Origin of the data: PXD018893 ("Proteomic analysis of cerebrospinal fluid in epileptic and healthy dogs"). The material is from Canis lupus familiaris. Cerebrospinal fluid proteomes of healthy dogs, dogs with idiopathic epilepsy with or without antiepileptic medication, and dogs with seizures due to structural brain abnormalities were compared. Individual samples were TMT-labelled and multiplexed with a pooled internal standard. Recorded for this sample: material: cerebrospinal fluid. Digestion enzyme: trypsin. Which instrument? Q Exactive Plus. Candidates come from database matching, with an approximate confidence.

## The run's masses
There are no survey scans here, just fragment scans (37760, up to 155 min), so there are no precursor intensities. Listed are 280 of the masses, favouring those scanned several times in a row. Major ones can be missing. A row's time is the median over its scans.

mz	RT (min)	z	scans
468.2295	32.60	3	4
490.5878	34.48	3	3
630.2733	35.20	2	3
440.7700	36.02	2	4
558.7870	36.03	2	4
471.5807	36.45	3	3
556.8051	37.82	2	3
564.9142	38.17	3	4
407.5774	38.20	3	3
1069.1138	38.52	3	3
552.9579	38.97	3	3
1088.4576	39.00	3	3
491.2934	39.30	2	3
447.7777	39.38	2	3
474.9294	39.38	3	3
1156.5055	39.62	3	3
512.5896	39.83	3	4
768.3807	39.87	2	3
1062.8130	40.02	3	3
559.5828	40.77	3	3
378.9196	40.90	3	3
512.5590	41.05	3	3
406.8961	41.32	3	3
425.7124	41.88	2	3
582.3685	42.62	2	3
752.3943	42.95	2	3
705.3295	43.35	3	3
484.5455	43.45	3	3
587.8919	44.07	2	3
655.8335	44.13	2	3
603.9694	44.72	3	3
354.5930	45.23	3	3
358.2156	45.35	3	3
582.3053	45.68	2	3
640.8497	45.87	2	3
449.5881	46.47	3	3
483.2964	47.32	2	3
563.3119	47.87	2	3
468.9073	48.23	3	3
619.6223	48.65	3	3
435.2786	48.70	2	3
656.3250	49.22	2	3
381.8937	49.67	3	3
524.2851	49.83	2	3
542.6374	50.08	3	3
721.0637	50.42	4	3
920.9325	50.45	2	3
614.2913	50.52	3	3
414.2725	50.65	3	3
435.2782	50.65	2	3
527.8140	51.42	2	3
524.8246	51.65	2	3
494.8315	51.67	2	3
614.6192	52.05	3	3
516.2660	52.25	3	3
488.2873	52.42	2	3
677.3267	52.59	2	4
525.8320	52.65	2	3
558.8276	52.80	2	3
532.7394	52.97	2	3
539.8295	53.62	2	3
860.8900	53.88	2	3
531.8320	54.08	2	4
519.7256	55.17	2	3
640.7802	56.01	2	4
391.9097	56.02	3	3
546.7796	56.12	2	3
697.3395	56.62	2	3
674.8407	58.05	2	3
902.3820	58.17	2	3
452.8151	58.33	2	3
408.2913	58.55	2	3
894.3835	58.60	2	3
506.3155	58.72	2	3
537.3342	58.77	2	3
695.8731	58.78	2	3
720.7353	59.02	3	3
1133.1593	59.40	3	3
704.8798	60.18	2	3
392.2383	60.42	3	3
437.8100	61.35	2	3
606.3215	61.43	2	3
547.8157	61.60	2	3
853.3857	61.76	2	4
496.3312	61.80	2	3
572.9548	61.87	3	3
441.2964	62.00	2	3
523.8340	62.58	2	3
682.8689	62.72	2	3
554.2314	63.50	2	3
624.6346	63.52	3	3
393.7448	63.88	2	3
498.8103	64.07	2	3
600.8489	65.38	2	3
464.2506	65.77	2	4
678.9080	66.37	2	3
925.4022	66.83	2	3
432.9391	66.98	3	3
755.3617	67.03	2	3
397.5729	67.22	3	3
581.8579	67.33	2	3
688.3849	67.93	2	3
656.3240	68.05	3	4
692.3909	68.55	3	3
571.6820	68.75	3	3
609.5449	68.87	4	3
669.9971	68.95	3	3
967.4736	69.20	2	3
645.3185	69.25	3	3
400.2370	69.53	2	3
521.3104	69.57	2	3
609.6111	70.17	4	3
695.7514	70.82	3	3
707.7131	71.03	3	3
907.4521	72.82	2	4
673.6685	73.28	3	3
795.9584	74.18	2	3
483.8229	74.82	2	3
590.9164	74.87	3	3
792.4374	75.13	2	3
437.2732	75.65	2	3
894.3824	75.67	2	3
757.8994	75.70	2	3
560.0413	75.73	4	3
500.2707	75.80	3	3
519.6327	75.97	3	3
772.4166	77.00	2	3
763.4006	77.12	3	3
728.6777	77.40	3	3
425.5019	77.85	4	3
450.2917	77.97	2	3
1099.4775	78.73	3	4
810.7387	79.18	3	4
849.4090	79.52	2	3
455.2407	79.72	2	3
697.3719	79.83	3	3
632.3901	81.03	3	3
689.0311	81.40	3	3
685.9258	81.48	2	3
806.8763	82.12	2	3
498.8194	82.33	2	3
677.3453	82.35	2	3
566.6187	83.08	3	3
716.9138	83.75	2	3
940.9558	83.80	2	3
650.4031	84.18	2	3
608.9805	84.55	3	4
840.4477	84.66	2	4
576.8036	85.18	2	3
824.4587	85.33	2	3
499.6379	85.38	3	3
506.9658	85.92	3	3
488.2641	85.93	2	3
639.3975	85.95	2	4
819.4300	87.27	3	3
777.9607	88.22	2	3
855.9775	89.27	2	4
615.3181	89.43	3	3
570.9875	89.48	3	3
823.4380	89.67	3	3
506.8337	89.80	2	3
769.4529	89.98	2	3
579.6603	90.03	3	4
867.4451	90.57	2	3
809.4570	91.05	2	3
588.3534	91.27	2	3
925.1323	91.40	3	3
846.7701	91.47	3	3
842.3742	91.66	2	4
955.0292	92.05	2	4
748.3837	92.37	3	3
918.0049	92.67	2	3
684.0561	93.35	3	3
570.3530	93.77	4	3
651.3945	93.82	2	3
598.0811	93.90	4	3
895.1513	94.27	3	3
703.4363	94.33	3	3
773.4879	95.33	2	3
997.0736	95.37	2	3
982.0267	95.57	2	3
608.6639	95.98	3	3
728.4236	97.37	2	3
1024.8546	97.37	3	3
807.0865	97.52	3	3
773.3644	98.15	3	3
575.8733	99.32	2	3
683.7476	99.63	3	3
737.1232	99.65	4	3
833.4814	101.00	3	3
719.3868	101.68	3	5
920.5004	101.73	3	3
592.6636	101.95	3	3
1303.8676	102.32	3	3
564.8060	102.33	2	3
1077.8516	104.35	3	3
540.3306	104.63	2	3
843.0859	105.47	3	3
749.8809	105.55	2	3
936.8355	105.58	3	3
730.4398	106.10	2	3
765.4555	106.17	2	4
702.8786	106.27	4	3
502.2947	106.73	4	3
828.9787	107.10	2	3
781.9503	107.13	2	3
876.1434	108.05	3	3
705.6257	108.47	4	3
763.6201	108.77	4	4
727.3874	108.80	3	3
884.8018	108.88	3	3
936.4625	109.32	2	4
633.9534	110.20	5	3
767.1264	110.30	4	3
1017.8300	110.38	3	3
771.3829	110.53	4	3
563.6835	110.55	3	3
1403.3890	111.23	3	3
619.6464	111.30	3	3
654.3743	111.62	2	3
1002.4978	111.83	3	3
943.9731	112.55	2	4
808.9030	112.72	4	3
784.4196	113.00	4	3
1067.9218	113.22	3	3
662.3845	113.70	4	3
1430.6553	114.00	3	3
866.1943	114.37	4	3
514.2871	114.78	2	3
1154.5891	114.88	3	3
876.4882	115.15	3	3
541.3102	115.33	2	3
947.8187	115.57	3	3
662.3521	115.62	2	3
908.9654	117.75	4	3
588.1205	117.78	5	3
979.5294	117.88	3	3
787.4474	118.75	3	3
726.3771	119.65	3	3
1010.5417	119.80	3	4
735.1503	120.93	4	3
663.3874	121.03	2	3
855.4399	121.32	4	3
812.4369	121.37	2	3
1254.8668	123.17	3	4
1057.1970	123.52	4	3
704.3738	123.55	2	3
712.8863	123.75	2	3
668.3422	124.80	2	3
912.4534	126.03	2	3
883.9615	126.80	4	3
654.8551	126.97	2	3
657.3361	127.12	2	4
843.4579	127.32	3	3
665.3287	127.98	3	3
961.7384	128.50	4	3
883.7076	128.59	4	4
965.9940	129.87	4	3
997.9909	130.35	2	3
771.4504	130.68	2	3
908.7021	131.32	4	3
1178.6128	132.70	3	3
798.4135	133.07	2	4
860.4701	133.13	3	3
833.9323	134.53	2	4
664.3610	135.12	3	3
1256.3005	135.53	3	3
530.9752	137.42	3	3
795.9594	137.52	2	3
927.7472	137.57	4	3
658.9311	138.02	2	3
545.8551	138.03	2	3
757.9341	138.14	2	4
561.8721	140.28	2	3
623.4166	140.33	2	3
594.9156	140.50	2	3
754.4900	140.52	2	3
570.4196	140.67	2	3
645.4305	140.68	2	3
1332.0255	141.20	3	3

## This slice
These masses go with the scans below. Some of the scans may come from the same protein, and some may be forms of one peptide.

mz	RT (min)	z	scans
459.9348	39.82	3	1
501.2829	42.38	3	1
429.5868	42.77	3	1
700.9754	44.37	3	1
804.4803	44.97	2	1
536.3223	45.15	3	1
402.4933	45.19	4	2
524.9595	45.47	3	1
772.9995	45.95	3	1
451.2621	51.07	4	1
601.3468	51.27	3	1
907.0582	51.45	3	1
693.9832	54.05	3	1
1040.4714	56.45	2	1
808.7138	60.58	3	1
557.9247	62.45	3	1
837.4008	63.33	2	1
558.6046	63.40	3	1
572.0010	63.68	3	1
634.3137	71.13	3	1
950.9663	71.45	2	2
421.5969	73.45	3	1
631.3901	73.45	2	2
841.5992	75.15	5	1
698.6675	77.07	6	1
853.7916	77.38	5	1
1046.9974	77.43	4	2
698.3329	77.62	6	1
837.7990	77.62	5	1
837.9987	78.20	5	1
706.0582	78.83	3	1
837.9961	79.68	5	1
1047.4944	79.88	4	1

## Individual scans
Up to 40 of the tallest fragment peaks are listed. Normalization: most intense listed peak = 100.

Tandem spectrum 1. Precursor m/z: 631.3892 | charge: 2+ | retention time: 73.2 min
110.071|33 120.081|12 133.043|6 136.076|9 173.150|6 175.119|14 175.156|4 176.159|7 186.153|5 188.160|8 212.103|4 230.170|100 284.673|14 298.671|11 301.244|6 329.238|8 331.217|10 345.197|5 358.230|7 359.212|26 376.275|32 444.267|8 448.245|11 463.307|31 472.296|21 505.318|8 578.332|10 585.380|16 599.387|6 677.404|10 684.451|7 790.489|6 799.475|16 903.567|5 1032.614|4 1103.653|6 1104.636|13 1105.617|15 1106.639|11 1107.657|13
Proposed sequence: (tmt)-ELIVDSK(tmt)
Conf.: 99%
Protein: Secreted phosphoprotein 1 (SPP1, A0A8C0PHC3)
Peaks accounted for: 230.170 (tag ion); 376.275 (y1); 463.307 (y2); 359.212 (b1); 472.296 (b2); 799.475 (b5); 585.380 (b3); 331.217 (a1); 578.332 (y3); 677.404 (y4); 684.451 (b4); 790.489 (y5); 903.567 (y6)

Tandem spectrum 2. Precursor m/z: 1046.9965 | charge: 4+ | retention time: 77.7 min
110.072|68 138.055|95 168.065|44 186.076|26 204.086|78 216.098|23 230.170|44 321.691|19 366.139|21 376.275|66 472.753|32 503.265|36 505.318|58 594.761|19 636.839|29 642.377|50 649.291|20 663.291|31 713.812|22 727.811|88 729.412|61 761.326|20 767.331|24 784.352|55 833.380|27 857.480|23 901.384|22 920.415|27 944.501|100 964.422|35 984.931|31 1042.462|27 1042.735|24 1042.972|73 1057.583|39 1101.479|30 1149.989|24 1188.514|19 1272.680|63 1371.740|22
Proposed sequence: (tmt)-ASDESNMHSHEIGSQENSEVSSELVSQLSQSHEK(tmt)
Conf.: 99%
Protein: Secreted phosphoprotein 1 (SPP1, A0A8C0PHC3)
Peaks accounted for: 944.501 (y6); 727.811 (b11²⁺); 110.072 (immonium H); 376.275 (y1); 1272.680 (y9); 729.412 (y4); 505.318 (y2); 784.352 (b12²⁺); 642.377 (y3); 230.170 (tag ion); 1057.583 (y7); 503.265 (b3); 964.422 (b7); 472.753 (y6²⁺); 984.931 (b16²⁺); 663.291 (b10²⁺); 1101.479 (b8); 636.839 (y9²⁺); 833.380 (b6); 920.415 (b15²⁺); 1149.989 (b19²⁺); 1042.735 (p-NH3⁴⁺); 216.098 (int. SQ); 1371.740 (y10); 1188.514 (b9); 321.691 (y3²⁺); 594.761 (b9²⁺)

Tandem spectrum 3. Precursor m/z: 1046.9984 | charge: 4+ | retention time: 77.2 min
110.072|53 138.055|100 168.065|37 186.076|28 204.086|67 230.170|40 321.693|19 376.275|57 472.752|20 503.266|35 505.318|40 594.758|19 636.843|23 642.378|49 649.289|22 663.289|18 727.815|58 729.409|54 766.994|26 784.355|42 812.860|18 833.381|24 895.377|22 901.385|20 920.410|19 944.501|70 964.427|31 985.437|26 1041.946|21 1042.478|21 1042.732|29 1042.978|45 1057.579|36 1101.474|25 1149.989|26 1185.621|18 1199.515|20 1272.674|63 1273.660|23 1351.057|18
The same precursor as scan 2. Shared peaks include scan 2's y3, y3²⁺, y4, y6, y6²⁺, y7, y9 and y9²⁺.
Proposed sequence: (tmt)-ASDESNMHSHEIGSQENSEVSSELVSQLSQSHEK(tmt)
Conf.: 99%
Protein: Secreted phosphoprotein 1 (SPP1, A0A8C0PHC3)
Peaks accounted for: 944.501 (y6); 1272.674 (y9); 727.815 (b11²⁺); 376.275 (y1); 729.409 (y4); 110.072 (immonium H); 642.378 (y3); 1042.978 (p-NH3⁴⁺+i); 784.355 (b12²⁺); 505.318 (y2); 230.170 (tag ion); 1057.579 (y7); 503.266 (b3); 964.427 (b7); 1042.732 (p-NH3⁴⁺); 1149.989 (b19²⁺); 766.994 (b19³⁺); 1101.474 (b8); 833.381 (b6); 636.843 (y9²⁺); 1041.946 (b17²⁺); 1042.478 (p-H2O⁴⁺); 472.752 (y6²⁺); 1199.515 (b20²⁺); 920.410 (b15²⁺); 594.758 (b9²⁺); 321.693 (y3²⁺); 1351.057 (b23²⁺); 1185.621 (y8); 663.289 (b10²⁺); 812.860 (b13²⁺)

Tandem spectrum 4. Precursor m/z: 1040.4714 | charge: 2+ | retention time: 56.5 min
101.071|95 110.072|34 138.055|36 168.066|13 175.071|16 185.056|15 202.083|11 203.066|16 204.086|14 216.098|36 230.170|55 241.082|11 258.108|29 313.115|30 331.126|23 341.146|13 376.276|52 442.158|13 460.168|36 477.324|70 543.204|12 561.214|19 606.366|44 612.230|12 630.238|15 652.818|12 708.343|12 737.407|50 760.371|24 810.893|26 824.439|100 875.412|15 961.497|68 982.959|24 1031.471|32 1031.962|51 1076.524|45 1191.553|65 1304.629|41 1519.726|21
Proposed sequence: DSQETSQLDDHSMETK(tmt)
Conf.: 99%
Protein: Secreted phosphoprotein 1 (SPP1, A0A8C0PHC3)
Peaks accounted for: 824.439 (y5); 101.071 (immonium Q); 477.324 (y2); 961.497 (y6); 1191.553 (y8); 230.170 (tag ion); 376.276 (y1); 1031.962 (p-NH3²⁺); 737.407 (y4); 1076.524 (y7); 606.366 (y3); 1304.629 (y9); 460.168 (b4); 216.098 (int. SQ); 110.072 (immonium H); 1031.471 (p-H2O²⁺); 313.115 (b3-H2O); 258.108 (int. QE); 810.893 (y12²⁺); 982.959 (y15²⁺); 760.371 (y11²⁺); 331.126 (b3); 1519.726 (y11); 561.214 (b5); 175.071 (a2); 203.066 (b2); 185.056 (b2-H2O); 630.238 (b6-H2O); 875.412 (y13²⁺); 442.158 (b4-H2O); 652.818 (y9²⁺); 543.204 (b5-H2O); 708.343 (y10-NH3²⁺)

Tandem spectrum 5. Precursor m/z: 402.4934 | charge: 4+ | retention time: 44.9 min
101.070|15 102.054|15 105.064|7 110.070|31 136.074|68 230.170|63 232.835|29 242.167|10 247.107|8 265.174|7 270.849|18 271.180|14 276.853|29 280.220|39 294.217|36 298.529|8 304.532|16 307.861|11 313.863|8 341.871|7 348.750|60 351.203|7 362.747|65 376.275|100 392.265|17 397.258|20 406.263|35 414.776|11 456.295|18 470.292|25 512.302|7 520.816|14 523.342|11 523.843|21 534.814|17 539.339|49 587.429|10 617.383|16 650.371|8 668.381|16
Proposed sequence: (tmt)-K(tmt)HSQEYK(tmt)
Conf.: 99%
Protein: Secreted phosphoprotein 1 (SPP1, A0A8C0PHC3)
Peaks accounted for: 376.275 (y1); 136.074 (immonium Y); 362.747 (b2²⁺); 230.170 (tag ion); 539.339 (y2); 294.217 (b1²⁺); 406.263 (b3²⁺); 110.070 (immonium H); 470.292 (b4²⁺); 397.258 (b3-H2O²⁺); 534.814 (b5²⁺); 668.381 (y3); 101.070 (immonium Q); 102.054 (immonium E); 271.180 (b3³⁺); 242.167 (b2³⁺); 587.429 (b1); 313.863 (b4³⁺); 650.371 (y3-H2O)

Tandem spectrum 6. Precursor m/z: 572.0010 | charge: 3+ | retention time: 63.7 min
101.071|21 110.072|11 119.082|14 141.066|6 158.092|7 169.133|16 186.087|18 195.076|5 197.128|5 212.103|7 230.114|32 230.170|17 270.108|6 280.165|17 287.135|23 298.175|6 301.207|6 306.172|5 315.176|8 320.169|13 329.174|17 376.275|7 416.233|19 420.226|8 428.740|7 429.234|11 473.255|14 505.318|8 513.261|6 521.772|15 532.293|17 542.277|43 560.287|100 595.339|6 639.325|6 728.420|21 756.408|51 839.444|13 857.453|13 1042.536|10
Proposed sequence: unidentified

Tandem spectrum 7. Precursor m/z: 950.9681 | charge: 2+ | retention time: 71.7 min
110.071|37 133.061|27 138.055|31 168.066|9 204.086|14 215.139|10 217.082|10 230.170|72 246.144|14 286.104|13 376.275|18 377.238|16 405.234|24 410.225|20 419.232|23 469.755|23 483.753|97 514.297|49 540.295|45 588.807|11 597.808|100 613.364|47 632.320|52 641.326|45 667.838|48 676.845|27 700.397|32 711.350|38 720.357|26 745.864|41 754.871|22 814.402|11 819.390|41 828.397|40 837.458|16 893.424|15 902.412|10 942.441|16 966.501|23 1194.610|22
Proposed sequence: (tmt)-FHVSHELDSASSEIN
Conf.: 99%
Protein: Secreted phosphoprotein 1 (SPP1, A0A8C0PHC3)
Peaks accounted for: 597.808 (b8²⁺); 230.170 (tag ion); 632.320 (b9-H2O²⁺); 514.297 (b2); 667.838 (b10-H2O²⁺); 613.364 (b3); 641.326 (b9²⁺); 540.295 (b7²⁺); 819.390 (b13-H2O²⁺); 828.397 (b13²⁺); 711.350 (b11-H2O²⁺); 110.071 (immonium H); 700.397 (b4); 133.061 (y1); 676.845 (b10²⁺); 720.357 (b11²⁺); 966.501 (b6); 754.871 (b12-H2O²⁺); 1194.610 (b8); 377.238 (b1); 837.458 (b5); 246.144 (y2); 588.807 (b8-H2O²⁺); 217.082 (int. SE)

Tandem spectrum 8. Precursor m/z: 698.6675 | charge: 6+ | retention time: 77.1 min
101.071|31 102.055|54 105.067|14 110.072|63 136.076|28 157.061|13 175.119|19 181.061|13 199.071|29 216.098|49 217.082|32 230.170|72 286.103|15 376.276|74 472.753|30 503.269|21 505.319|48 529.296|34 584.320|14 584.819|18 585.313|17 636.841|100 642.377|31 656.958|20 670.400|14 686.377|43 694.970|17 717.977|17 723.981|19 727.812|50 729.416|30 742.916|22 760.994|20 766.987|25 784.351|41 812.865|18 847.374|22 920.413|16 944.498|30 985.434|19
Proposed sequence: (tmt)-ASDESNMHSHEIGSQENSEVSSELVSQLSQSHEK(tmt) isolated at M+2
Conf.: 90%
Could also be: (tmt)-ASDESNMHSHEIGSQEN(deam)SEVSSELVSQLSQSHEK(tmt) isolated at M+1 (prob. 10%)
The 1 Da shift has two readings: isotope or deamidation.
Protein: Secreted phosphoprotein 1 (SPP1, A0A8C0PHC3)
Peaks accounted for, taking the likeliest candidate: 636.841 (y9²⁺); 376.276 (y1); 230.170 (tag ion); 110.072 (immonium H); 102.055 (immonium E); 727.812 (b11²⁺); 216.098 (int. SQ); 505.319 (y2); 686.377 (y10²⁺); 784.351 (b12²⁺); 529.296 (y7²⁺); 217.082 (int. ES); 642.377 (y3); 101.071 (immonium Q); 944.498 (y6); 472.753 (y6²⁺); 199.071 (int. ES-H2O); 847.374 (b14-H2O²⁺); 742.916 (y11²⁺); 503.269 (b3); 656.958 (b16³⁺); 723.981 (b18³⁺); 584.819 (y8-H2O²⁺+i); 812.865 (b13²⁺); 694.970 (b17³⁺); 920.413 (b15²⁺); 584.320 (y8-H2O²⁺)

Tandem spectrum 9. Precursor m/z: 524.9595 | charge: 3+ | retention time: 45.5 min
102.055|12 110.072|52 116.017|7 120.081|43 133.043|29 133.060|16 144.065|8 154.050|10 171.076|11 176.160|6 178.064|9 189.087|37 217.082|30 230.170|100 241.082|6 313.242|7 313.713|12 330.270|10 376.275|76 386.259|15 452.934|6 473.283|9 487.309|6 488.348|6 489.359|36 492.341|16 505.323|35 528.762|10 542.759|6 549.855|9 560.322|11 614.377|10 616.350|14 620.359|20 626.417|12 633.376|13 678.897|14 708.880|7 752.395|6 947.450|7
Proposed sequence: SEEEDK(tmt)HLK(tmt)
Conf.: 99%
Protein: Secreted phosphoprotein 1 (SPP1, A0A8C0PHC3)
Peaks accounted for: 230.170 (tag ion); 376.275 (y1); 110.072 (immonium H); 189.087 (a2); 489.359 (y2); 217.082 (b2); 492.341 (y4²⁺); 678.897 (y7²⁺); 626.417 (y3); 313.713 (y3²⁺); 102.055 (immonium E); 614.377 (y6²⁺); 549.855 (y5²⁺); 947.450 (b6); 542.759 (b7²⁺); 452.934 (y7³⁺)

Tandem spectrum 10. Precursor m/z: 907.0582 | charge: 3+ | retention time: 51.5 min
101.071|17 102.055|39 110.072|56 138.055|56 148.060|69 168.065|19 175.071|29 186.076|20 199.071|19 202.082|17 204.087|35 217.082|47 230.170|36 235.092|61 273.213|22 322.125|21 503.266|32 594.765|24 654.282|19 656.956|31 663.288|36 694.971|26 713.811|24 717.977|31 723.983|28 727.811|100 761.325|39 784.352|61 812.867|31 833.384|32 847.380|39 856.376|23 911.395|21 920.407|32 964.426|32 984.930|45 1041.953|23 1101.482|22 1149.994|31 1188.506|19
Against scan 2, this peptide measures about 1465.80 Da lighter. Shared peaks include that scan's b9, b9²⁺, b10²⁺, b11²⁺, b12²⁺, b15²⁺, b16²⁺ and b19²⁺.
Proposed sequence: (tmt)-ASDESNMHSHEIGSQENSEVSSE
Conf.: 99%
Protein: Secreted phosphoprotein 1 (SPP1, A0A8C0PHC3)
Peaks accounted for: 727.811 (b11²⁺); 148.060 (y1); 235.092 (y2); 784.352 (b12²⁺); 110.072 (immonium H); 217.082 (y2-H2O); 984.930 (b16²⁺); 102.055 (immonium E); 847.380 (b14-H2O²⁺); 663.288 (b10²⁺); 230.170 (tag ion); 920.407 (b15²⁺); 833.384 (b6); 964.426 (b7); 503.266 (b3); 1149.994 (b19²⁺); 812.867 (b13²⁺); 175.071 (int. SS); 594.765 (b9²⁺); 856.376 (b14²⁺); 1041.953 (b17²⁺); 1101.482 (b8); 273.213 (a1); 322.125 (y3); 911.395 (b15-H2O²⁺); 654.282 (b10-H2O²⁺); 1188.506 (b9); 202.082 (int. SN); 101.071 (immonium Q)

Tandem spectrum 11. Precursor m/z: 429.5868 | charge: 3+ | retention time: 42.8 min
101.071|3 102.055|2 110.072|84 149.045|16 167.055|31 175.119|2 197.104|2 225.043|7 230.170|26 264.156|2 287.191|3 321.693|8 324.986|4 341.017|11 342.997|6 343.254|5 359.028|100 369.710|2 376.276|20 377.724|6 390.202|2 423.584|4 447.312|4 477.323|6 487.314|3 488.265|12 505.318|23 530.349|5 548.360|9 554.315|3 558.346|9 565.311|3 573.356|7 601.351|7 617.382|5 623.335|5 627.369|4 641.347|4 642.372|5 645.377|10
Relative to scan 2, the neutral mass is about 2898.22 Da lighter. Recurring here: that scan's y1, y2, y3 and y3²⁺.
Proposed sequence: (tmt)-LSQSHEK(tmt)
Conf.: 98%
Protein: Secreted phosphoprotein 1 (SPP1, A0A8C0PHC3)
Peaks accounted for: 110.072 (immonium H); 230.170 (tag ion); 505.318 (y2); 376.276 (y1); 645.377 (b4); 558.346 (b3); 321.693 (y3²⁺); 343.254 (b1); 642.372 (y3); 530.349 (a3); 617.382 (a4); 423.584 (p-H2O³⁺); 627.369 (b4-H2O); 101.071 (immonium Q); 102.055 (immonium E)

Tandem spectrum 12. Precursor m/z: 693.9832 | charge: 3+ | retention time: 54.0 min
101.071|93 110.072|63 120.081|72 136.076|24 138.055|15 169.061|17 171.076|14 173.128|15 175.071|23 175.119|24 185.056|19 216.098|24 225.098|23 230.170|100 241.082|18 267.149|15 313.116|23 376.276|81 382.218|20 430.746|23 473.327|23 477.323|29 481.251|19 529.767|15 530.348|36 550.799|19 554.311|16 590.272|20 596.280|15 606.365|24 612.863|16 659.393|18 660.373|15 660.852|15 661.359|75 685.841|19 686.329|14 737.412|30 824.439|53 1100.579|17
Same neutral mass as scan 4, in a different charge state, but 2 min earlier. Shared peaks include scan 4's y1, y2, y3, y4 and y5.
Proposed sequence: DSQETSQLDDHSMETK(tmt)
Conf.: 90%
Protein: Secreted phosphoprotein 1 (SPP1, A0A8C0PHC3)
Peaks accounted for: 230.170 (tag ion); 101.071 (immonium Q); 376.276 (y1); 110.072 (immonium H); 824.439 (y5); 737.412 (y4); 477.323 (y2); 606.365 (y3); 313.116 (b3-H2O); 175.071 (a2); 185.056 (b2-H2O); 481.251 (y6²⁺); 596.280 (y8²⁺)

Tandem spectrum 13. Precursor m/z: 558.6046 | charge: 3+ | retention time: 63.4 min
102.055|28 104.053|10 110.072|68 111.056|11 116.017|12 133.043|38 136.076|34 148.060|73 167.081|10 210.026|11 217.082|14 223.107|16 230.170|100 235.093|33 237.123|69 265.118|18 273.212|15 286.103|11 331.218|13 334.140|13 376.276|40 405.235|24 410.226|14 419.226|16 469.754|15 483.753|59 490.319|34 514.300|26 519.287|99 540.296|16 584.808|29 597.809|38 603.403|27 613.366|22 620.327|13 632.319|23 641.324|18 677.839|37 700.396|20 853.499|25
Relative to scan 7, this peptide measures about 227.13 Da lighter. The peaks in common include scan 7's b2, b3, b4, b7²⁺, b8²⁺ and b9²⁺.
Proposed sequence: (tmt)-FHVSHELDSASSE
Conf.: 99%
Protein: Secreted phosphoprotein 1 (SPP1, A0A8C0PHC3)
Peaks accounted for: 230.170 (tag ion); 148.060 (y1); 110.072 (immonium H); 483.753 (b6²⁺); 597.809 (b8²⁺); 235.093 (y2); 102.055 (immonium E); 514.300 (b2); 632.319 (b9-H2O²⁺); 613.366 (b3); 700.396 (b4); 641.324 (b9²⁺); 540.296 (b7²⁺); 217.082 (y2-H2O); 410.226 (b5-H2O²⁺)

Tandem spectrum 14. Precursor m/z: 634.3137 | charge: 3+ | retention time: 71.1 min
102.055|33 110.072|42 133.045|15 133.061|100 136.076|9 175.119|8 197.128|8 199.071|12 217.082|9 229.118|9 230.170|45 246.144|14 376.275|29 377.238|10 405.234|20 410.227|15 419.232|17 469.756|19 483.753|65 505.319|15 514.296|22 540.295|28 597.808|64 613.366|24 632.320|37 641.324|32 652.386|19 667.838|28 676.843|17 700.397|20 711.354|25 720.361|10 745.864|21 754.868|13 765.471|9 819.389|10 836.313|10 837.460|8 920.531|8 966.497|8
Same neutral mass as scan 7, at another charge. Shared peaks include that scan's b6, b7²⁺, b8²⁺, b9²⁺, b10²⁺, b11²⁺, y1 and y2.
Proposed sequence: (tmt)-FHVSHELDSASSEIN
Conf.: 99%
Protein: Secreted phosphoprotein 1 (SPP1, A0A8C0PHC3)
Peaks accounted for: 133.061 (y1); 483.753 (b6²⁺); 597.808 (b8²⁺); 230.170 (tag ion); 110.072 (immonium H); 632.320 (b9-H2O²⁺); 102.055 (immonium E); 641.324 (b9²⁺); 540.295 (b7²⁺); 667.838 (b10-H2O²⁺); 711.354 (b11-H2O²⁺); 613.366 (b3); 514.296 (b2); 700.397 (b4); 419.232 (b5²⁺); 676.843 (b10²⁺); 410.227 (b5-H2O²⁺); 246.144 (y2); 754.868 (b12-H2O²⁺); 199.071 (int. SE-H2O); 819.389 (b13-H2O²⁺); 377.238 (b1); 720.361 (b11²⁺); 217.082 (int. SE); 229.118 (y2-NH3); 966.497 (b6); 837.460 (b5)

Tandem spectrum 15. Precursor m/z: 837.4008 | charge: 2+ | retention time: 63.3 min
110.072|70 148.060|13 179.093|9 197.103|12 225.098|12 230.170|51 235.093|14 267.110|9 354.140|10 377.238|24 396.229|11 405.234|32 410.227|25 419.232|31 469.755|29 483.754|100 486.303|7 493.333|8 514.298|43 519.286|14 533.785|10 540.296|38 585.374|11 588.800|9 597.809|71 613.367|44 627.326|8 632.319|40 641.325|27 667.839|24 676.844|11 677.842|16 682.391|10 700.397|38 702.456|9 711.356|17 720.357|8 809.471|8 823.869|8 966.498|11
Same neutral mass as scan 13, at another charge and at about the same time. Recurring here: scan 13's b3, b4, b6²⁺, b7²⁺, b8²⁺, b9²⁺, y1 and y2.
Proposed sequence: (tmt)-FHVSHELDSASSE
Conf.: 99%
Protein: Secreted phosphoprotein 1 (SPP1, A0A8C0PHC3)
Peaks accounted for: 483.754 (b6²⁺); 597.809 (b8²⁺); 110.072 (immonium H); 230.170 (tag ion); 613.367 (b3); 514.298 (b2); 632.319 (b9-H2O²⁺); 700.397 (b4); 540.296 (b7²⁺); 641.325 (b9²⁺); 667.839 (b10-H2O²⁺); 377.238 (b1); 711.356 (b11-H2O²⁺); 235.093 (y2); 148.060 (y1); 225.098 (int. SH); 197.103 (int. SH-CO); 585.374 (a3); 966.498 (b6); 676.844 (b10²⁺); 354.140 (int. SHE); 682.391 (b4-H2O); 267.110 (int. HE); 588.800 (b8-H2O²⁺); 720.357 (b11²⁺); 486.303 (a2)

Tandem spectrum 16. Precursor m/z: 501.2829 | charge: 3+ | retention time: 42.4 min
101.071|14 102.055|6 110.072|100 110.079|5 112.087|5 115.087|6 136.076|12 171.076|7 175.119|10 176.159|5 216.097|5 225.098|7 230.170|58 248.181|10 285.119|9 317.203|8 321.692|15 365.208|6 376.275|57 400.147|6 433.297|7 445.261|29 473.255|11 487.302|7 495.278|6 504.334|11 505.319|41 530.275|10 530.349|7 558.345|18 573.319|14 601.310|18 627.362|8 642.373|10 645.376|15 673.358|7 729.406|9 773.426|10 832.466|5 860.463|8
Compared with scan 11, this peptide measures about 215.09 Da heavier. Recurring here: scan 11's y1, y2, y3 and y3²⁺. Moved by the same mass: that scan's b1 to 558.345 (b3 here), b3 to 773.426 (b5 here), b4 to 860.463 (b6 here).
Proposed sequence: (tmt)-SQLSQSHEK(tmt)
Conf.: 99%
Protein: Secreted phosphoprotein 1 (SPP1, A0A8C0PHC3)
Peaks accounted for: 110.072 (immonium H); 230.170 (tag ion); 376.275 (y1); 505.319 (y2); 445.261 (b2); 558.345 (b3); 645.376 (b4); 321.692 (y3²⁺); 101.071 (immonium Q); 642.373 (y3); 773.426 (b5); 729.406 (y4); 860.463 (b6); 317.203 (b1); 627.362 (b4-H2O); 487.302 (y2-H2O); 225.098 (int. SH); 530.349 (a3); 365.208 (y4²⁺); 495.278 (p-H2O³⁺); 102.055 (immonium E); 832.466 (a6); 216.097 (int. SQ)

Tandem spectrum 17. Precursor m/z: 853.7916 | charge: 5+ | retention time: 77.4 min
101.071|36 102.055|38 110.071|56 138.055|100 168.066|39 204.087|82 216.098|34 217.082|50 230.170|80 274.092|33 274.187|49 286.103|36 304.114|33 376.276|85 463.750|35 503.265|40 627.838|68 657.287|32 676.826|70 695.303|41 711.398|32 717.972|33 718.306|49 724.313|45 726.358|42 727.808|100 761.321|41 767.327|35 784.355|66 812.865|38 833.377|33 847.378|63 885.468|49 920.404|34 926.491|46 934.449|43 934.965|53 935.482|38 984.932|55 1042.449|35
Compared with scan 3, this peptide measures about 79.96 Da heavier. Shared peaks include that scan's b3, b6, b11²⁺, b12²⁺, b13²⁺, b15²⁺ and y1. Moved by the same mass, divided by the ion's charge: scan 3's y9²⁺ to 676.826.
Proposed sequence: (tmt)-ASDESNMHSHEIGSQENSEVSSELVSQLSQS(ph)HEK(tmt)
Conf.: 80%
Protein: Secreted phosphoprotein 1 (SPP1, A0A8C0PHC3), if the peptide is right
Peaks accounted for: 727.808 (b11²⁺); 376.276 (y1); 230.170 (tag ion); 676.826 (y9²⁺); 627.838 (y9-H3PO4²⁺); 784.355 (b12²⁺); 847.378 (b14-H2O²⁺); 110.071 (immonium H); 984.932 (b16²⁺); 217.082 (int. ES); 885.468 (y14-H3PO4²⁺); 926.491 (y6-H3PO4); 934.449 (y14²⁺); 726.358 (y10²⁺); 503.265 (b3); 102.055 (immonium E); 812.865 (b13²⁺); 101.071 (immonium Q); 286.103 (int. SSE-H2O); 463.750 (y6-H3PO4²⁺); 216.098 (int. SQ); 920.404 (b15²⁺); 304.114 (int. SSE); 833.377 (b6); 711.398 (y4-H3PO4)

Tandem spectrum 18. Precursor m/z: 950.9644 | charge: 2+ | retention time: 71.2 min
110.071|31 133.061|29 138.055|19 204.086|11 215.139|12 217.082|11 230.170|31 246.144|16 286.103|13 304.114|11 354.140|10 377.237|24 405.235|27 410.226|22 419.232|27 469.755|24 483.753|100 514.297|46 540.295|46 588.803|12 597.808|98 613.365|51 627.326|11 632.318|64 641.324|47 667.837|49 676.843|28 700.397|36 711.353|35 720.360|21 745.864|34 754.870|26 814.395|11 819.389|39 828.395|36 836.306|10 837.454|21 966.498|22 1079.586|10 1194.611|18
Same neutral mass as scan 14, at another charge and at about the same time. The peaks in common include scan 14's b6, b7²⁺, b8²⁺, b9²⁺, b10²⁺, b11²⁺, y1 and y2.
Proposed sequence: (tmt)-FHVSHELDSASSEIN
Conf.: 99%
Protein: Secreted phosphoprotein 1 (SPP1, A0A8C0PHC3)
Peaks accounted for: 597.808 (b8²⁺); 632.318 (b9-H2O²⁺); 613.365 (b3); 667.837 (b10-H2O²⁺); 641.324 (b9²⁺); 514.297 (b2); 540.295 (b7²⁺); 819.389 (b13-H2O²⁺); 828.395 (b13²⁺); 700.397 (b4); 711.353 (b11-H2O²⁺); 110.071 (immonium H); 230.170 (tag ion); 133.061 (y1); 676.843 (b10²⁺); 754.870 (b12-H2O²⁺); 377.237 (b1); 966.498 (b6); 720.360 (b11²⁺); 837.454 (b5); 1194.611 (b8); 246.144 (y2); 286.103 (int. SSE-H2O); 588.803 (b8-H2O²⁺); 304.114 (int. SSE); 217.082 (int. SE); 1079.586 (b7); 354.140 (int. SHE)

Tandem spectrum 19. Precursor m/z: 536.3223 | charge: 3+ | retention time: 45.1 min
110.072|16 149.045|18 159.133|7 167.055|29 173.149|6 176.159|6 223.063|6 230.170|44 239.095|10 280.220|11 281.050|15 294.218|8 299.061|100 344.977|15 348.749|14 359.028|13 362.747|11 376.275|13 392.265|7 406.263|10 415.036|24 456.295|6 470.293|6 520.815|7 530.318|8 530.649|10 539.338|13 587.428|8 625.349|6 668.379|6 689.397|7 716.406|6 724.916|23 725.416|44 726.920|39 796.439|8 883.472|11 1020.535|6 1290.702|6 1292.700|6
The same neutral mass as scan 5, in a different charge state and at about the same time. Recurring here: that scan's b1, b1²⁺, b2²⁺, b3²⁺, b4²⁺, y1, y2 and y3.
Proposed sequence: (tmt)-K(tmt)HSQEYK(tmt)
Conf.: 99%
Protein: Secreted phosphoprotein 1 (SPP1, A0A8C0PHC3)
Peaks accounted for: 230.170 (tag ion); 110.072 (immonium H); 376.275 (y1); 539.338 (y2); 362.747 (b2²⁺); 883.472 (y5); 530.649 (p-NH3³⁺); 406.263 (b3²⁺); 294.218 (b1²⁺); 530.318 (p-H2O³⁺); 587.428 (b1); 796.439 (y4); 668.379 (y3); 470.293 (b4²⁺); 1020.535 (y6)

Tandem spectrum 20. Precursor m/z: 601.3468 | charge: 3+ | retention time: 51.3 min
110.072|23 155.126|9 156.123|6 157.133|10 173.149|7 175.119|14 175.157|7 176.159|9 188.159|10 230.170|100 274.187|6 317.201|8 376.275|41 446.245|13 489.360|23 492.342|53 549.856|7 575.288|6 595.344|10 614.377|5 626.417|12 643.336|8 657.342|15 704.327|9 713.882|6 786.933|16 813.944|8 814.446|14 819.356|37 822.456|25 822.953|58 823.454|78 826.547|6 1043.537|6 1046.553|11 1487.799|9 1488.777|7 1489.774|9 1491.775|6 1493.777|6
Compared with scan 9, this peptide measures about 229.16 Da heavier. The peaks in common include scan 9's y1, y2, y3, y4²⁺, y5²⁺ and y6²⁺. Moved by the same mass, divided by the ion's charge: that scan's b2 to 446.245, b7²⁺ to 657.342.
Proposed sequence: (tmt)-SEEEDK(tmt)HLK(tmt)
Conf.: 99%
Protein: Secreted phosphoprotein 1 (SPP1, A0A8C0PHC3)
Peaks accounted for: 230.170 (tag ion); 492.342 (y4²⁺); 376.275 (y1); 819.356 (b5); 489.360 (y2); 110.072 (immonium H); 657.342 (b7²⁺); 446.245 (b2); 626.417 (y3); 595.344 (p-H2O³⁺); 704.327 (b4); 317.201 (b1); 549.856 (y5²⁺); 713.882 (b8²⁺); 575.288 (b3); 614.377 (y6²⁺)

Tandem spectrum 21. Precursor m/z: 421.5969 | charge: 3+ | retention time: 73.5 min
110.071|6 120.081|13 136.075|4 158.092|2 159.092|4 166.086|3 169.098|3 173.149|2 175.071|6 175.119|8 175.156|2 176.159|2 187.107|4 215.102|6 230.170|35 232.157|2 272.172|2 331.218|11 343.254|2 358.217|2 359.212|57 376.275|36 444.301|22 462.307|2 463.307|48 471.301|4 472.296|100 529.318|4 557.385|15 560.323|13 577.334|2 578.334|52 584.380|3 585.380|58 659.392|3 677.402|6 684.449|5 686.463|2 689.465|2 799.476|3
Proposed sequence: (tmt)-ELIVDSK(tmt) isolated at M+1
Conf.: 99%
Protein: Secreted phosphoprotein 1 (SPP1, A0A8C0PHC3)
Peaks accounted for: 472.296 (b2); 585.380 (b3); 359.212 (b1); 578.334 (y3); 463.307 (y2); 376.275 (y1); 230.170 (tag ion); 444.301 (a2); 557.385 (a3); 560.323 (y3-H2O); 331.218 (a1); 677.402 (y4); 215.102 (int. VD); 684.449 (b4); 187.107 (int. VD-CO); 659.392 (y4-H2O); 799.476 (b5); 232.157 (y2²⁺)

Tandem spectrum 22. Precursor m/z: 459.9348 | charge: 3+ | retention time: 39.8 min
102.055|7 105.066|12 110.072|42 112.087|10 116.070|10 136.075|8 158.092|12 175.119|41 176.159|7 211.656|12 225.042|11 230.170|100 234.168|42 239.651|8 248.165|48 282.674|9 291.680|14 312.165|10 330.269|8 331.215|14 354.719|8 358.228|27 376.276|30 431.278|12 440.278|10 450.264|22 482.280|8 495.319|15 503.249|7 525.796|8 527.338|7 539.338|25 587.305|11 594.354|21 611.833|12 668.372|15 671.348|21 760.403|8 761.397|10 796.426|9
Proposed sequence: K(tmt)HSQEYK(tmt)
Conf.: 35%
Could also be: (tmt)-KHSQEYK(tmt) (prob. 30%)
Same sequence; the site is what is uncertain.
Protein: Secreted phosphoprotein 1 (SPP1, A0A8C0PHC3), if the peptide is right
Peaks accounted for, taking the likeliest candidate: 230.170 (tag ion); 248.165 (b2²⁺); 110.072 (immonium H); 376.276 (y1); 539.338 (y2); 495.319 (b2); 668.372 (y3); 291.680 (b3²⁺); 282.674 (b3-H2O²⁺); 796.426 (y4); 330.269 (a1); 136.075 (immonium Y); 239.651 (b2-NH3²⁺); 102.055 (immonium E)

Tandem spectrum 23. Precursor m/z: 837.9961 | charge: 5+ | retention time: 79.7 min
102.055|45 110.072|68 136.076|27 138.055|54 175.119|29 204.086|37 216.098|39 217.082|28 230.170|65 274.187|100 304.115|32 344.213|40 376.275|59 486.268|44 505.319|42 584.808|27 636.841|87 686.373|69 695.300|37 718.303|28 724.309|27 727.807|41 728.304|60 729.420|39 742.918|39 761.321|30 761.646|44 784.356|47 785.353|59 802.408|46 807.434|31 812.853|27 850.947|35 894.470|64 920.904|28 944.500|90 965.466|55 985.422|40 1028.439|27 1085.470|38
Relative to scan 3, the neutral mass is about 0.98 Da heavier. Shared peaks include that scan's b11²⁺, b12²⁺, b13²⁺, y1, y2, y4, y6 and y9²⁺. Shifted by that mass, divided by the ion's charge: that scan's b15²⁺ to 920.904.
Proposed sequence: (tmt)-ASDESNMHSHEIGSQ(deam)ENSEVSSELVSQLSQSHEK(tmt)
Conf.: 65%
Could also be: (tmt)-ASDESN(deam)MHSHEIGSQENSEVSSELVSQLSQSHEK(tmt) (prob. 25%)
Same sequence; the site is what is uncertain.
Protein: Secreted phosphoprotein 1 (SPP1, A0A8C0PHC3)
Peaks accounted for, taking the likeliest candidate: 944.500 (y6); 636.841 (y9²⁺); 686.373 (y10²⁺); 110.072 (immonium H); 230.170 (tag ion); 894.470 (y14²⁺); 728.304 (b11²⁺+i); 376.275 (y1); 784.356 (b12²⁺); 102.055 (immonium E); 505.319 (y2); 727.807 (b11²⁺); 985.422 (b16²⁺); 742.918 (y11²⁺); 216.098 (int. SQ); 729.420 (y4); 695.300 (b17³⁺); 850.947 (y13²⁺); 304.115 (int. SSE); 807.434 (y12²⁺); 217.082 (int. ES); 920.904 (b15²⁺); 812.853 (b13²⁺); 724.309 (b18³⁺); 584.808 (y8-NH3²⁺)

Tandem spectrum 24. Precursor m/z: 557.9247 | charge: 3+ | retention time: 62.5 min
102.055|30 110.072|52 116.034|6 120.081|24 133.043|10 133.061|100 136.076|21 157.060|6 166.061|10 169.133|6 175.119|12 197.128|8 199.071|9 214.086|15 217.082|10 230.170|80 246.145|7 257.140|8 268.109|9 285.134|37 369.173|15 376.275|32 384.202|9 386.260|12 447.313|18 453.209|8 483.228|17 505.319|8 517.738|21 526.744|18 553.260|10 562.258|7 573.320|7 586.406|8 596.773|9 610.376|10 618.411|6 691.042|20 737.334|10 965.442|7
Relative to scan 18, the neutral mass is about 229.16 Da lighter. The peaks in common include scan 18's y1 and y2. Shifted by that mass, divided by the ion's charge: that scan's b2 to 285.134, b3 to 384.202, b6 to 737.334, b8 to 965.442, b8²⁺ to 483.228.
Proposed sequence: FHVSHELDSASSEIN
Conf.: 99%
Protein: Secreted phosphoprotein 1 (SPP1, A0A8C0PHC3)
Peaks accounted for: 133.061 (y1); 110.072 (immonium H); 285.134 (b2); 102.055 (immonium E); 120.081 (immonium F); 517.738 (b9-H2O²⁺); 526.744 (b9²⁺); 483.228 (b8²⁺); 369.173 (b6²⁺); 553.260 (b10-H2O²⁺); 737.334 (b6); 217.082 (int. SE); 384.202 (b3); 596.773 (b11-H2O²⁺); 199.071 (int. SE-H2O); 453.209 (int. VSHE); 257.140 (a2); 562.258 (b10²⁺); 246.145 (y2); 965.442 (b8); 116.034 (y1-NH3)

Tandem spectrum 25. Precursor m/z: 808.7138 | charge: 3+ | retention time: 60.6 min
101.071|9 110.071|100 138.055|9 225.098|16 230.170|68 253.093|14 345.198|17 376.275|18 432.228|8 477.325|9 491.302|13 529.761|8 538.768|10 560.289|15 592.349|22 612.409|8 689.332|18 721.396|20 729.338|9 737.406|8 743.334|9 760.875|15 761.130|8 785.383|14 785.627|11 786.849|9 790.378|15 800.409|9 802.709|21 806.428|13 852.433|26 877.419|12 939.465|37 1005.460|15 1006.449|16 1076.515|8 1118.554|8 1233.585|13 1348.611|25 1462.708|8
Proposed sequence: (tmt)-DSQETSQLDDHSMETK(tmt)D
Conf.: 99%
Protein: Secreted phosphoprotein 1 (SPP1, A0A8C0PHC3)
Peaks accounted for: 110.071 (immonium H); 230.170 (tag ion); 939.465 (y6); 852.433 (y5); 1348.611 (b10); 592.349 (y3); 802.709 (p-H2O³⁺); 721.396 (y4); 689.332 (b4); 345.198 (b1); 225.098 (int. HS); 1005.460 (b7); 560.289 (b3); 790.378 (b5); 253.093 (int. DH); 491.302 (y2); 1233.585 (b9); 877.419 (b6); 538.768 (y7²⁺); 743.334 (b11²⁺); 101.071 (immonium Q); 786.849 (b12²⁺); 1076.515 (y7); 432.228 (b2); 529.761 (y7-H2O²⁺); 1118.554 (b8)

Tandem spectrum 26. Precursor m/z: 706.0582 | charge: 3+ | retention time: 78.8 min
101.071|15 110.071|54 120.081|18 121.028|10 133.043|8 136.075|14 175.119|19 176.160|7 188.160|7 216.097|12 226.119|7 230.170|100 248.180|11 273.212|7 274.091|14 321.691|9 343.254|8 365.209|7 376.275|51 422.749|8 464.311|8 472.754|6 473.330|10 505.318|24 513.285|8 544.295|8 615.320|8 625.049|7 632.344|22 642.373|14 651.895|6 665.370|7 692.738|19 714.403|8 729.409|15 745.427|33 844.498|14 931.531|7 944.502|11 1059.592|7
Against scan 16, this peptide measures about 614.33 Da heavier. Recurring here: that scan's y1, y2, y3, y3²⁺, y4 and y4²⁺. Shifted by that mass: scan 16's b1 to 931.531 (b7 here), b2 to 1059.592 (b8 here).
Proposed sequence: (tmt)-VSSELVSQLSQSHEK(tmt)
Conf.: 99%
Protein: Secreted phosphoprotein 1 (SPP1, A0A8C0PHC3)
Peaks accounted for: 230.170 (tag ion); 110.071 (immonium H); 376.275 (y1); 745.427 (b5); 505.318 (y2); 632.344 (b4); 101.071 (immonium Q); 729.409 (y4); 844.498 (b6); 642.373 (y3); 216.097 (int. SQ); 944.502 (y6); 321.691 (y3²⁺); 931.531 (b7); 365.209 (y4²⁺); 1059.592 (b8); 472.754 (y6²⁺)

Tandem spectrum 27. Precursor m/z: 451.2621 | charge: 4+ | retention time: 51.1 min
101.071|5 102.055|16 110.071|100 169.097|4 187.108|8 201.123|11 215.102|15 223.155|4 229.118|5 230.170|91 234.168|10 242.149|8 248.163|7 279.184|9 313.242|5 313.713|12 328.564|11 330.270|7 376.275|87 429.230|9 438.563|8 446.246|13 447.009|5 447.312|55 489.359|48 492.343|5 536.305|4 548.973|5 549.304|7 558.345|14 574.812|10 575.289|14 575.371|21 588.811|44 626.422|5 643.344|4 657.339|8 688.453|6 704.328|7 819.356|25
The same neutral mass as scan 20, in a different charge state and at about the same time. The peaks in common include that scan's b3, b4, b5, b7²⁺, y1, y2, y3 and y4²⁺.
Proposed sequence: (tmt)-SEEEDK(tmt)HLK(tmt)
Conf.: 99%
Protein: Secreted phosphoprotein 1 (SPP1, A0A8C0PHC3)
Peaks accounted for: 110.071 (immonium H); 230.170 (tag ion); 376.275 (y1); 489.359 (y2); 588.811 (b6²⁺); 819.356 (b5); 102.055 (immonium E); 575.289 (b3); 446.246 (b2); 313.713 (y3²⁺); 328.564 (y4³⁺); 657.339 (b7²⁺); 438.563 (b7³⁺); 704.328 (b4); 447.009 (p-NH3⁴⁺); 626.422 (y3); 492.343 (y4²⁺)

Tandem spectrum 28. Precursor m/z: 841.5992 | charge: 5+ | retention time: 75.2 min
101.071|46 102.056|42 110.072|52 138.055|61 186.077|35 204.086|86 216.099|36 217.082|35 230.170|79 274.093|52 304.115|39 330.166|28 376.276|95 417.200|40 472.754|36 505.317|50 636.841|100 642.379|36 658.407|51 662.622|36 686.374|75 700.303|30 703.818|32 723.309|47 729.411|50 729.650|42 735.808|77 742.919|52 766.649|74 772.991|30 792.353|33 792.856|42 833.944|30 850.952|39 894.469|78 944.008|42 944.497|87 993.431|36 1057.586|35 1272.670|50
Proposed sequence: (tmt)-ASDESNM(ox)HSHEIGSQENSEVSSELVSQLSQSHEK(tmt) isolated at M+3
Conf.: 65%
Could also be: (tmt)-ASDESNM(ox)HSHEIGSQEN(deam)SEVSSELVSQLSQSHEK(tmt) isolated at M+2 (prob. 5%); (tmt)-ASDESNM(ox)HSHEIGSQ(deam)ENSEVSSELVSQLSQSHEK(tmt) isolated at M+2 (prob. 5%)
The 1 Da shift has two readings: isotope or deamidation.
Protein: Secreted phosphoprotein 1 (SPP1, A0A8C0PHC3), if the peptide is right
Peaks accounted for, taking the likeliest candidate: 636.841 (y9²⁺); 376.276 (y1); 944.497 (y6); 230.170 (tag ion); 894.469 (y14²⁺); 735.808 (b11²⁺); 686.374 (y10²⁺); 742.919 (y11²⁺); 110.072 (immonium H); 1272.670 (y9); 729.411 (y4); 505.317 (y2); 101.071 (immonium Q); 102.056 (immonium E); 944.008 (y15²⁺); 792.856 (b12²⁺+i); 417.200 (int. SSEL); 850.952 (y13²⁺); 304.115 (int. SSE); 642.379 (y3); 216.099 (int. SQ); 472.754 (y6²⁺); 1057.586 (y7); 217.082 (int. ES); 792.353 (b12²⁺); 700.303 (b17³⁺); 330.166 (int. SEL)

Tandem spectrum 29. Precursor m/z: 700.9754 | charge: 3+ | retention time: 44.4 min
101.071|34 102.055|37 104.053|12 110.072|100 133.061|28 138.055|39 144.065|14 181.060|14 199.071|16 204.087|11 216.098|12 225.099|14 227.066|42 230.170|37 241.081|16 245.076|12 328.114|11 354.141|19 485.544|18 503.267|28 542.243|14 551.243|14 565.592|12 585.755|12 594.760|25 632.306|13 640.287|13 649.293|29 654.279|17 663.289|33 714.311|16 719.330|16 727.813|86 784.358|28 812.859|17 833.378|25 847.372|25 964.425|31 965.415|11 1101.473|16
Against scan 10, this peptide measures about 618.25 Da lighter. The peaks in common include scan 10's b6, b7, b8, b9²⁺, b10²⁺, b11²⁺, b12²⁺ and b13²⁺.
Proposed sequence: (tmt)-ASDESNMHSHEIGSQEN
Conf.: 99%
Protein: Secreted phosphoprotein 1 (SPP1, A0A8C0PHC3)
Peaks accounted for: 110.072 (immonium H); 727.813 (b11²⁺); 102.055 (immonium E); 230.170 (tag ion); 101.071 (immonium Q); 663.289 (b10²⁺); 964.425 (b7); 133.061 (y1); 503.267 (b3); 784.358 (b12²⁺); 594.760 (b9²⁺); 833.378 (b6); 847.372 (b14-H2O²⁺); 354.141 (int. SHE); 812.859 (b13²⁺); 654.279 (b10-H2O²⁺); 1101.473 (b8); 719.330 (b5); 225.099 (int. HS); 542.243 (b8-H2O²⁺); 551.243 (b8²⁺); 632.306 (b4); 245.076 (y2-NH3); 104.053 (immonium M); 585.755 (b9-H2O²⁺); 216.098 (int. SQ)

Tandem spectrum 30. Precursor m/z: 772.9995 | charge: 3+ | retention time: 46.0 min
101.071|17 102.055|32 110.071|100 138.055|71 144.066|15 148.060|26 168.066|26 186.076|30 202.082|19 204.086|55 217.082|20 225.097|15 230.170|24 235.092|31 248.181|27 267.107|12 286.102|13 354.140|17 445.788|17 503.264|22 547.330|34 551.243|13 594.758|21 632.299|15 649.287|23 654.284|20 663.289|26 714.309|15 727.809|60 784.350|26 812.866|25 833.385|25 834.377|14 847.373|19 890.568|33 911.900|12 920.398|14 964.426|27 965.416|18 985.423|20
Relative to scan 29, this peptide measures about 216.07 Da heavier. The peaks in common include that scan's b6, b7, b8²⁺, b9²⁺, b10²⁺, b11²⁺, b12²⁺ and b13²⁺.
Proposed sequence: (tmt)-ASDESNMHSHEIGSQENSE
Conf.: 99%
Protein: Secreted phosphoprotein 1 (SPP1, A0A8C0PHC3)
Peaks accounted for: 110.071 (immonium H); 727.809 (b11²⁺); 102.055 (immonium E); 235.092 (y2); 964.426 (b7); 784.350 (b12²⁺); 148.060 (y1); 663.289 (b10²⁺); 812.866 (b13²⁺); 833.385 (b6); 230.170 (tag ion); 503.264 (b3); 594.758 (b9²⁺); 217.082 (y2-H2O); 654.284 (b10-H2O²⁺); 202.082 (int. SN); 847.373 (b14-H2O²⁺); 354.140 (int. SHE); 101.071 (immonium Q); 632.299 (b4); 225.097 (int. HS); 920.398 (b15²⁺); 551.243 (b8²⁺); 267.107 (int. HE); 911.900 (b15-NH3²⁺)

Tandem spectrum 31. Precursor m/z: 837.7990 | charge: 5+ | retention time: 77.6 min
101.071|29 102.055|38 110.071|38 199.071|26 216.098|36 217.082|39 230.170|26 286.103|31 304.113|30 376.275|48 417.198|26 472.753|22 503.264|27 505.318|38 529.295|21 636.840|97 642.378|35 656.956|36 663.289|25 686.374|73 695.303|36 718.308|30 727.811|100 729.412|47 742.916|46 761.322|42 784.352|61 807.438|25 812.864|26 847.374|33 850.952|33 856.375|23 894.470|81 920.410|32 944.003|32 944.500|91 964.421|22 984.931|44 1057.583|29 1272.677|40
Same neutral mass as scan 2, at another charge and at about the same time. Shared peaks include that scan's y2, y3, y4, y6, y6²⁺, y7, y9 and y9²⁺.
Proposed sequence: (tmt)-ASDESNMHSHEIGSQENSEVSSELVSQLSQSHEK(tmt)
Conf.: 99%
Protein: Secreted phosphoprotein 1 (SPP1, A0A8C0PHC3)
Peaks accounted for: 727.811 (b11²⁺); 636.840 (y9²⁺); 944.500 (y6); 894.470 (y14²⁺); 686.374 (y10²⁺); 784.352 (b12²⁺); 376.275 (y1); 729.412 (y4); 742.916 (y11²⁺); 984.931 (b16²⁺); 1272.677 (y9); 217.082 (int. ES); 505.318 (y2); 110.071 (immonium H); 102.055 (immonium E); 216.098 (int. SQ); 656.956 (b16³⁺); 642.378 (y3); 850.952 (y13²⁺); 847.374 (b14-H2O²⁺); 944.003 (y15²⁺); 920.410 (b15²⁺); 286.103 (int. SSE-H2O); 304.113 (int. SSE); 101.071 (immonium Q); 1057.583 (y7); 503.264 (b3); 417.198 (int. SSEL); 812.864 (b13²⁺); 199.071 (int. ES-H2O); 230.170 (tag ion); 807.438 (y12²⁺); 663.289 (b10²⁺); 856.375 (b14²⁺); 964.421 (b7); 472.753 (y6²⁺); 529.295 (y7²⁺)

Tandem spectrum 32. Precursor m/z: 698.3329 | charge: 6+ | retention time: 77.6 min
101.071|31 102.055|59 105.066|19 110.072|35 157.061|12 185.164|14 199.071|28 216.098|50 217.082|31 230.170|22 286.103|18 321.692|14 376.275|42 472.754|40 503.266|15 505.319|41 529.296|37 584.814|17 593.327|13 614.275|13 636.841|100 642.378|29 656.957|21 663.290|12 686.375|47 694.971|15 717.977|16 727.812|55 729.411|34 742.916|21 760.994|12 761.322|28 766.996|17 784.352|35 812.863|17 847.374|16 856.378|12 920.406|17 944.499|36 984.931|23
Same neutral mass as scan 2, in a different charge state and at about the same time. The peaks in common include that scan's y1, y2, y3, y3²⁺, y4, y6, y6²⁺ and y9²⁺.
Proposed sequence: (tmt)-ASDESNMHSHEIGSQENSEVSSELVSQLSQSHEK(tmt)
Conf.: 99%
Protein: Secreted phosphoprotein 1 (SPP1, A0A8C0PHC3)
Peaks accounted for: 636.841 (y9²⁺); 102.055 (immonium E); 727.812 (b11²⁺); 216.098 (int. SQ); 686.375 (y10²⁺); 376.275 (y1); 505.319 (y2); 472.754 (y6²⁺); 529.296 (y7²⁺); 944.499 (y6); 784.352 (b12²⁺); 110.072 (immonium H); 729.411 (y4); 101.071 (immonium Q); 217.082 (int. ES); 642.378 (y3); 199.071 (int. ES-H2O); 984.931 (b16²⁺); 230.170 (tag ion); 742.916 (y11²⁺); 656.957 (b16³⁺); 584.814 (y8-NH3²⁺); 766.996 (b19³⁺); 920.406 (b15²⁺); 812.863 (b13²⁺); 847.374 (b14-H2O²⁺); 503.266 (b3); 694.971 (b17³⁺); 321.692 (y3²⁺); 593.327 (y8²⁺); 856.378 (b14²⁺); 663.290 (b10²⁺)

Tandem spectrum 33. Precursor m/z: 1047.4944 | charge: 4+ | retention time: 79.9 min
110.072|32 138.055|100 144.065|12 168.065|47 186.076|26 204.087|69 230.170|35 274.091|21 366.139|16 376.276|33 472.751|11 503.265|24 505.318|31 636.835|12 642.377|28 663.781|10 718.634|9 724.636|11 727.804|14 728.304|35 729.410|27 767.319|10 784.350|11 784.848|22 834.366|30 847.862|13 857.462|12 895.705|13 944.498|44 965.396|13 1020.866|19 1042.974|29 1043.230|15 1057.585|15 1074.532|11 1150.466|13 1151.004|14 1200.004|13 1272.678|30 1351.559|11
Proposed sequence: (tmt)-ASDESN(deam)MHSHEIGSQENSEVSSELVSQLSQSHEK(tmt) isolated at M+1
Conf.: 90%
Protein: Secreted phosphoprotein 1 (SPP1, A0A8C0PHC3)
Peaks accounted for: 944.498 (y6); 728.304 (b11²⁺); 230.170 (tag ion); 376.276 (y1); 110.072 (immonium H); 505.318 (y2); 1272.678 (y9); 834.366 (b6); 1042.974 (p-NH3⁴⁺); 642.377 (y3); 729.410 (y4); 503.265 (b3); 784.848 (b12²⁺); 1057.585 (y7); 1043.230 (p-NH3⁴⁺+i); 1150.466 (b19²⁺); 847.862 (b14-H2O²⁺); 965.396 (b7); 1200.004 (b20²⁺); 636.835 (y9²⁺); 857.462 (y5); 472.751 (y6²⁺); 1351.559 (b23²⁺); 1074.532 (y27³⁺); 767.319 (b19³⁺); 663.781 (b10²⁺)

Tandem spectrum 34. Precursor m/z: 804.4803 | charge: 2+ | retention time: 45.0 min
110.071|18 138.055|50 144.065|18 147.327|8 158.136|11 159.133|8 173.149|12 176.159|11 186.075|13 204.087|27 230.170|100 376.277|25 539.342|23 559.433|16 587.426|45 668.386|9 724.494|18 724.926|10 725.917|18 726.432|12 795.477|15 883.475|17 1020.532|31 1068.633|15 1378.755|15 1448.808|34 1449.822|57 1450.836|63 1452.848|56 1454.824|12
Proposed sequence: (tmt)-K(tmt)HSQEYK(tmt) isolated at M+1
Conf.: 98%
Protein: Secreted phosphoprotein 1 (SPP1, A0A8C0PHC3)
Peaks accounted for: 230.170 (tag ion); 587.426 (b1); 1020.532 (y6); 376.277 (y1); 539.342 (y2); 724.494 (b2); 110.071 (immonium H); 883.475 (y5); 559.433 (a1); 1068.633 (b5); 795.477 (p-NH3²⁺); 668.386 (y3)

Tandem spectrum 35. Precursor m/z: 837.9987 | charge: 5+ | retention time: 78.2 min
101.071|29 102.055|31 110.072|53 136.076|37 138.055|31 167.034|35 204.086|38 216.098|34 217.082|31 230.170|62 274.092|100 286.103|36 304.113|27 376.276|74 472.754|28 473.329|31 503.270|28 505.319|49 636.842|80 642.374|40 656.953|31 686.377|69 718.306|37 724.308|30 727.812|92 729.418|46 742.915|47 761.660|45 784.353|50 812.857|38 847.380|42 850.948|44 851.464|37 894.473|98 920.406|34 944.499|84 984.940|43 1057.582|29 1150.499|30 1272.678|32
Proposed sequence: (tmt)-ASDESNMHSHEIGSQENSEVSSELVSQLSQSHEK(tmt) isolated at M+1
Conf.: 80%
Could also be: (tmt)-ASDESNMHSHEIGSQEN(deam)SEVSSELVSQLSQSHEK(tmt) (prob. 15%)
The 1 Da shift has two readings: isotope or deamidation.
Protein: Secreted phosphoprotein 1 (SPP1, A0A8C0PHC3)
Peaks accounted for, taking the likeliest candidate: 894.473 (y14²⁺); 727.812 (b11²⁺); 944.499 (y6); 636.842 (y9²⁺); 376.276 (y1); 686.377 (y10²⁺); 230.170 (tag ion); 110.072 (immonium H); 784.353 (b12²⁺); 505.319 (y2); 742.915 (y11²⁺); 729.418 (y4); 850.948 (y13²⁺); 984.940 (b16²⁺); 847.380 (b14-H2O²⁺); 642.374 (y3); 812.857 (b13²⁺); 286.103 (int. SSE-H2O); 920.406 (b15²⁺); 216.098 (int. SQ); 1272.678 (y9); 217.082 (int. ES); 102.055 (immonium E); 656.953 (b16³⁺); 1057.582 (y7); 101.071 (immonium Q); 472.754 (y6²⁺); 503.270 (b3); 304.113 (int. SSE)

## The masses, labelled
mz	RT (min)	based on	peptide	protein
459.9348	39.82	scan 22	K(tmt)HSQEYK(tmt) (only a guess)	SPP1, if the peptide is right
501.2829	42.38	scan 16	(tmt)-SQLSQSHEK(tmt)	SPP1
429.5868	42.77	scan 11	(tmt)-LSQSHEK(tmt)	SPP1
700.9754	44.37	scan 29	(tmt)-ASDESNMHSHEIGSQEN	SPP1
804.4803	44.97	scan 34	(tmt)-K(tmt)HSQEYK(tmt) isolated at M+1	SPP1
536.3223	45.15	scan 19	(tmt)-K(tmt)HSQEYK(tmt)	SPP1
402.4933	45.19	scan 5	(tmt)-K(tmt)HSQEYK(tmt)	SPP1
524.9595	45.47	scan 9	SEEEDK(tmt)HLK(tmt)	SPP1
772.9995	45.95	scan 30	(tmt)-ASDESNMHSHEIGSQENSE	SPP1
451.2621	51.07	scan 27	(tmt)-SEEEDK(tmt)HLK(tmt)	SPP1
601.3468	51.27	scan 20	(tmt)-SEEEDK(tmt)HLK(tmt)	SPP1
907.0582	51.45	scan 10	(tmt)-ASDESNMHSHEIGSQENSEVSSE	SPP1
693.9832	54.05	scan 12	DSQETSQLDDHSMETK(tmt)	SPP1
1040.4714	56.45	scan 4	DSQETSQLDDHSMETK(tmt)	SPP1
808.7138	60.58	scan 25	(tmt)-DSQETSQLDDHSMETK(tmt)D	SPP1
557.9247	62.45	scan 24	FHVSHELDSASSEIN	SPP1
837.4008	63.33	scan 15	(tmt)-FHVSHELDSASSE	SPP1
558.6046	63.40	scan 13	(tmt)-FHVSHELDSASSE	SPP1
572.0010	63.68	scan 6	unknown	-
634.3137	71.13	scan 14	(tmt)-FHVSHELDSASSEIN	SPP1
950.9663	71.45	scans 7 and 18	(tmt)-FHVSHELDSASSEIN	SPP1
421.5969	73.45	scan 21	(tmt)-ELIVDSK(tmt) isolated at M+1	SPP1
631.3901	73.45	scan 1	(tmt)-ELIVDSK(tmt)	SPP1
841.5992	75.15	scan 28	(tmt)-ASDESNM(ox)HSHEIGSQENSEVSSELVSQLSQSHEK(tmt) isolated at M+3 (uncertain)	SPP1, if the peptide is right
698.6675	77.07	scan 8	(tmt)-ASDESNMHSHEIGSQENSEVSSELVSQLSQSHEK(tmt) isolated at M+2	SPP1
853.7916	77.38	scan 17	(tmt)-ASDESNMHSHEIGSQENSEVSSELVSQLSQS(ph)HEK(tmt) (uncertain)	SPP1, if the peptide is right
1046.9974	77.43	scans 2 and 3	(tmt)-ASDESNMHSHEIGSQENSEVSSELVSQLSQSHEK(tmt)	SPP1
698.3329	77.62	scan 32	(tmt)-ASDESNMHSHEIGSQENSEVSSELVSQLSQSHEK(tmt)	SPP1
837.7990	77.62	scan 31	(tmt)-ASDESNMHSHEIGSQENSEVSSELVSQLSQSHEK(tmt)	SPP1
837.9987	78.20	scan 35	(tmt)-ASDESNMHSHEIGSQENSEVSSELVSQLSQSHEK(tmt) isolated at M+1 (uncertain)	SPP1
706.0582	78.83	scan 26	(tmt)-VSSELVSQLSQSHEK(tmt)	SPP1
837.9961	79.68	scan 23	(tmt)-ASDESNMHSHEIGSQ(deam)ENSEVSSELVSQLSQSHEK(tmt) (site uncertain)	SPP1
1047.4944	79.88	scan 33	(tmt)-ASDESN(deam)MHSHEIGSQENSEVSSELVSQLSQSHEK(tmt) isolated at M+1	SPP1

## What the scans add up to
- Scans 1, 2, 3, 4, 5, 7, 8, 9, 10, 11, 12, 13, 14, 15, 16, 18, 19, 20, 21, 23, 24, 25, 26, 27, 29, 30, 31, 32, 33, 34 and 35: 14 peptides of Secreted phosphoprotein 1 (SPP1, A0A8C0PHC3). These scans cover residues 212-228, 230-236 and 239-303 of its 303 residues. Scans 17, 22 and 28 may belong here too.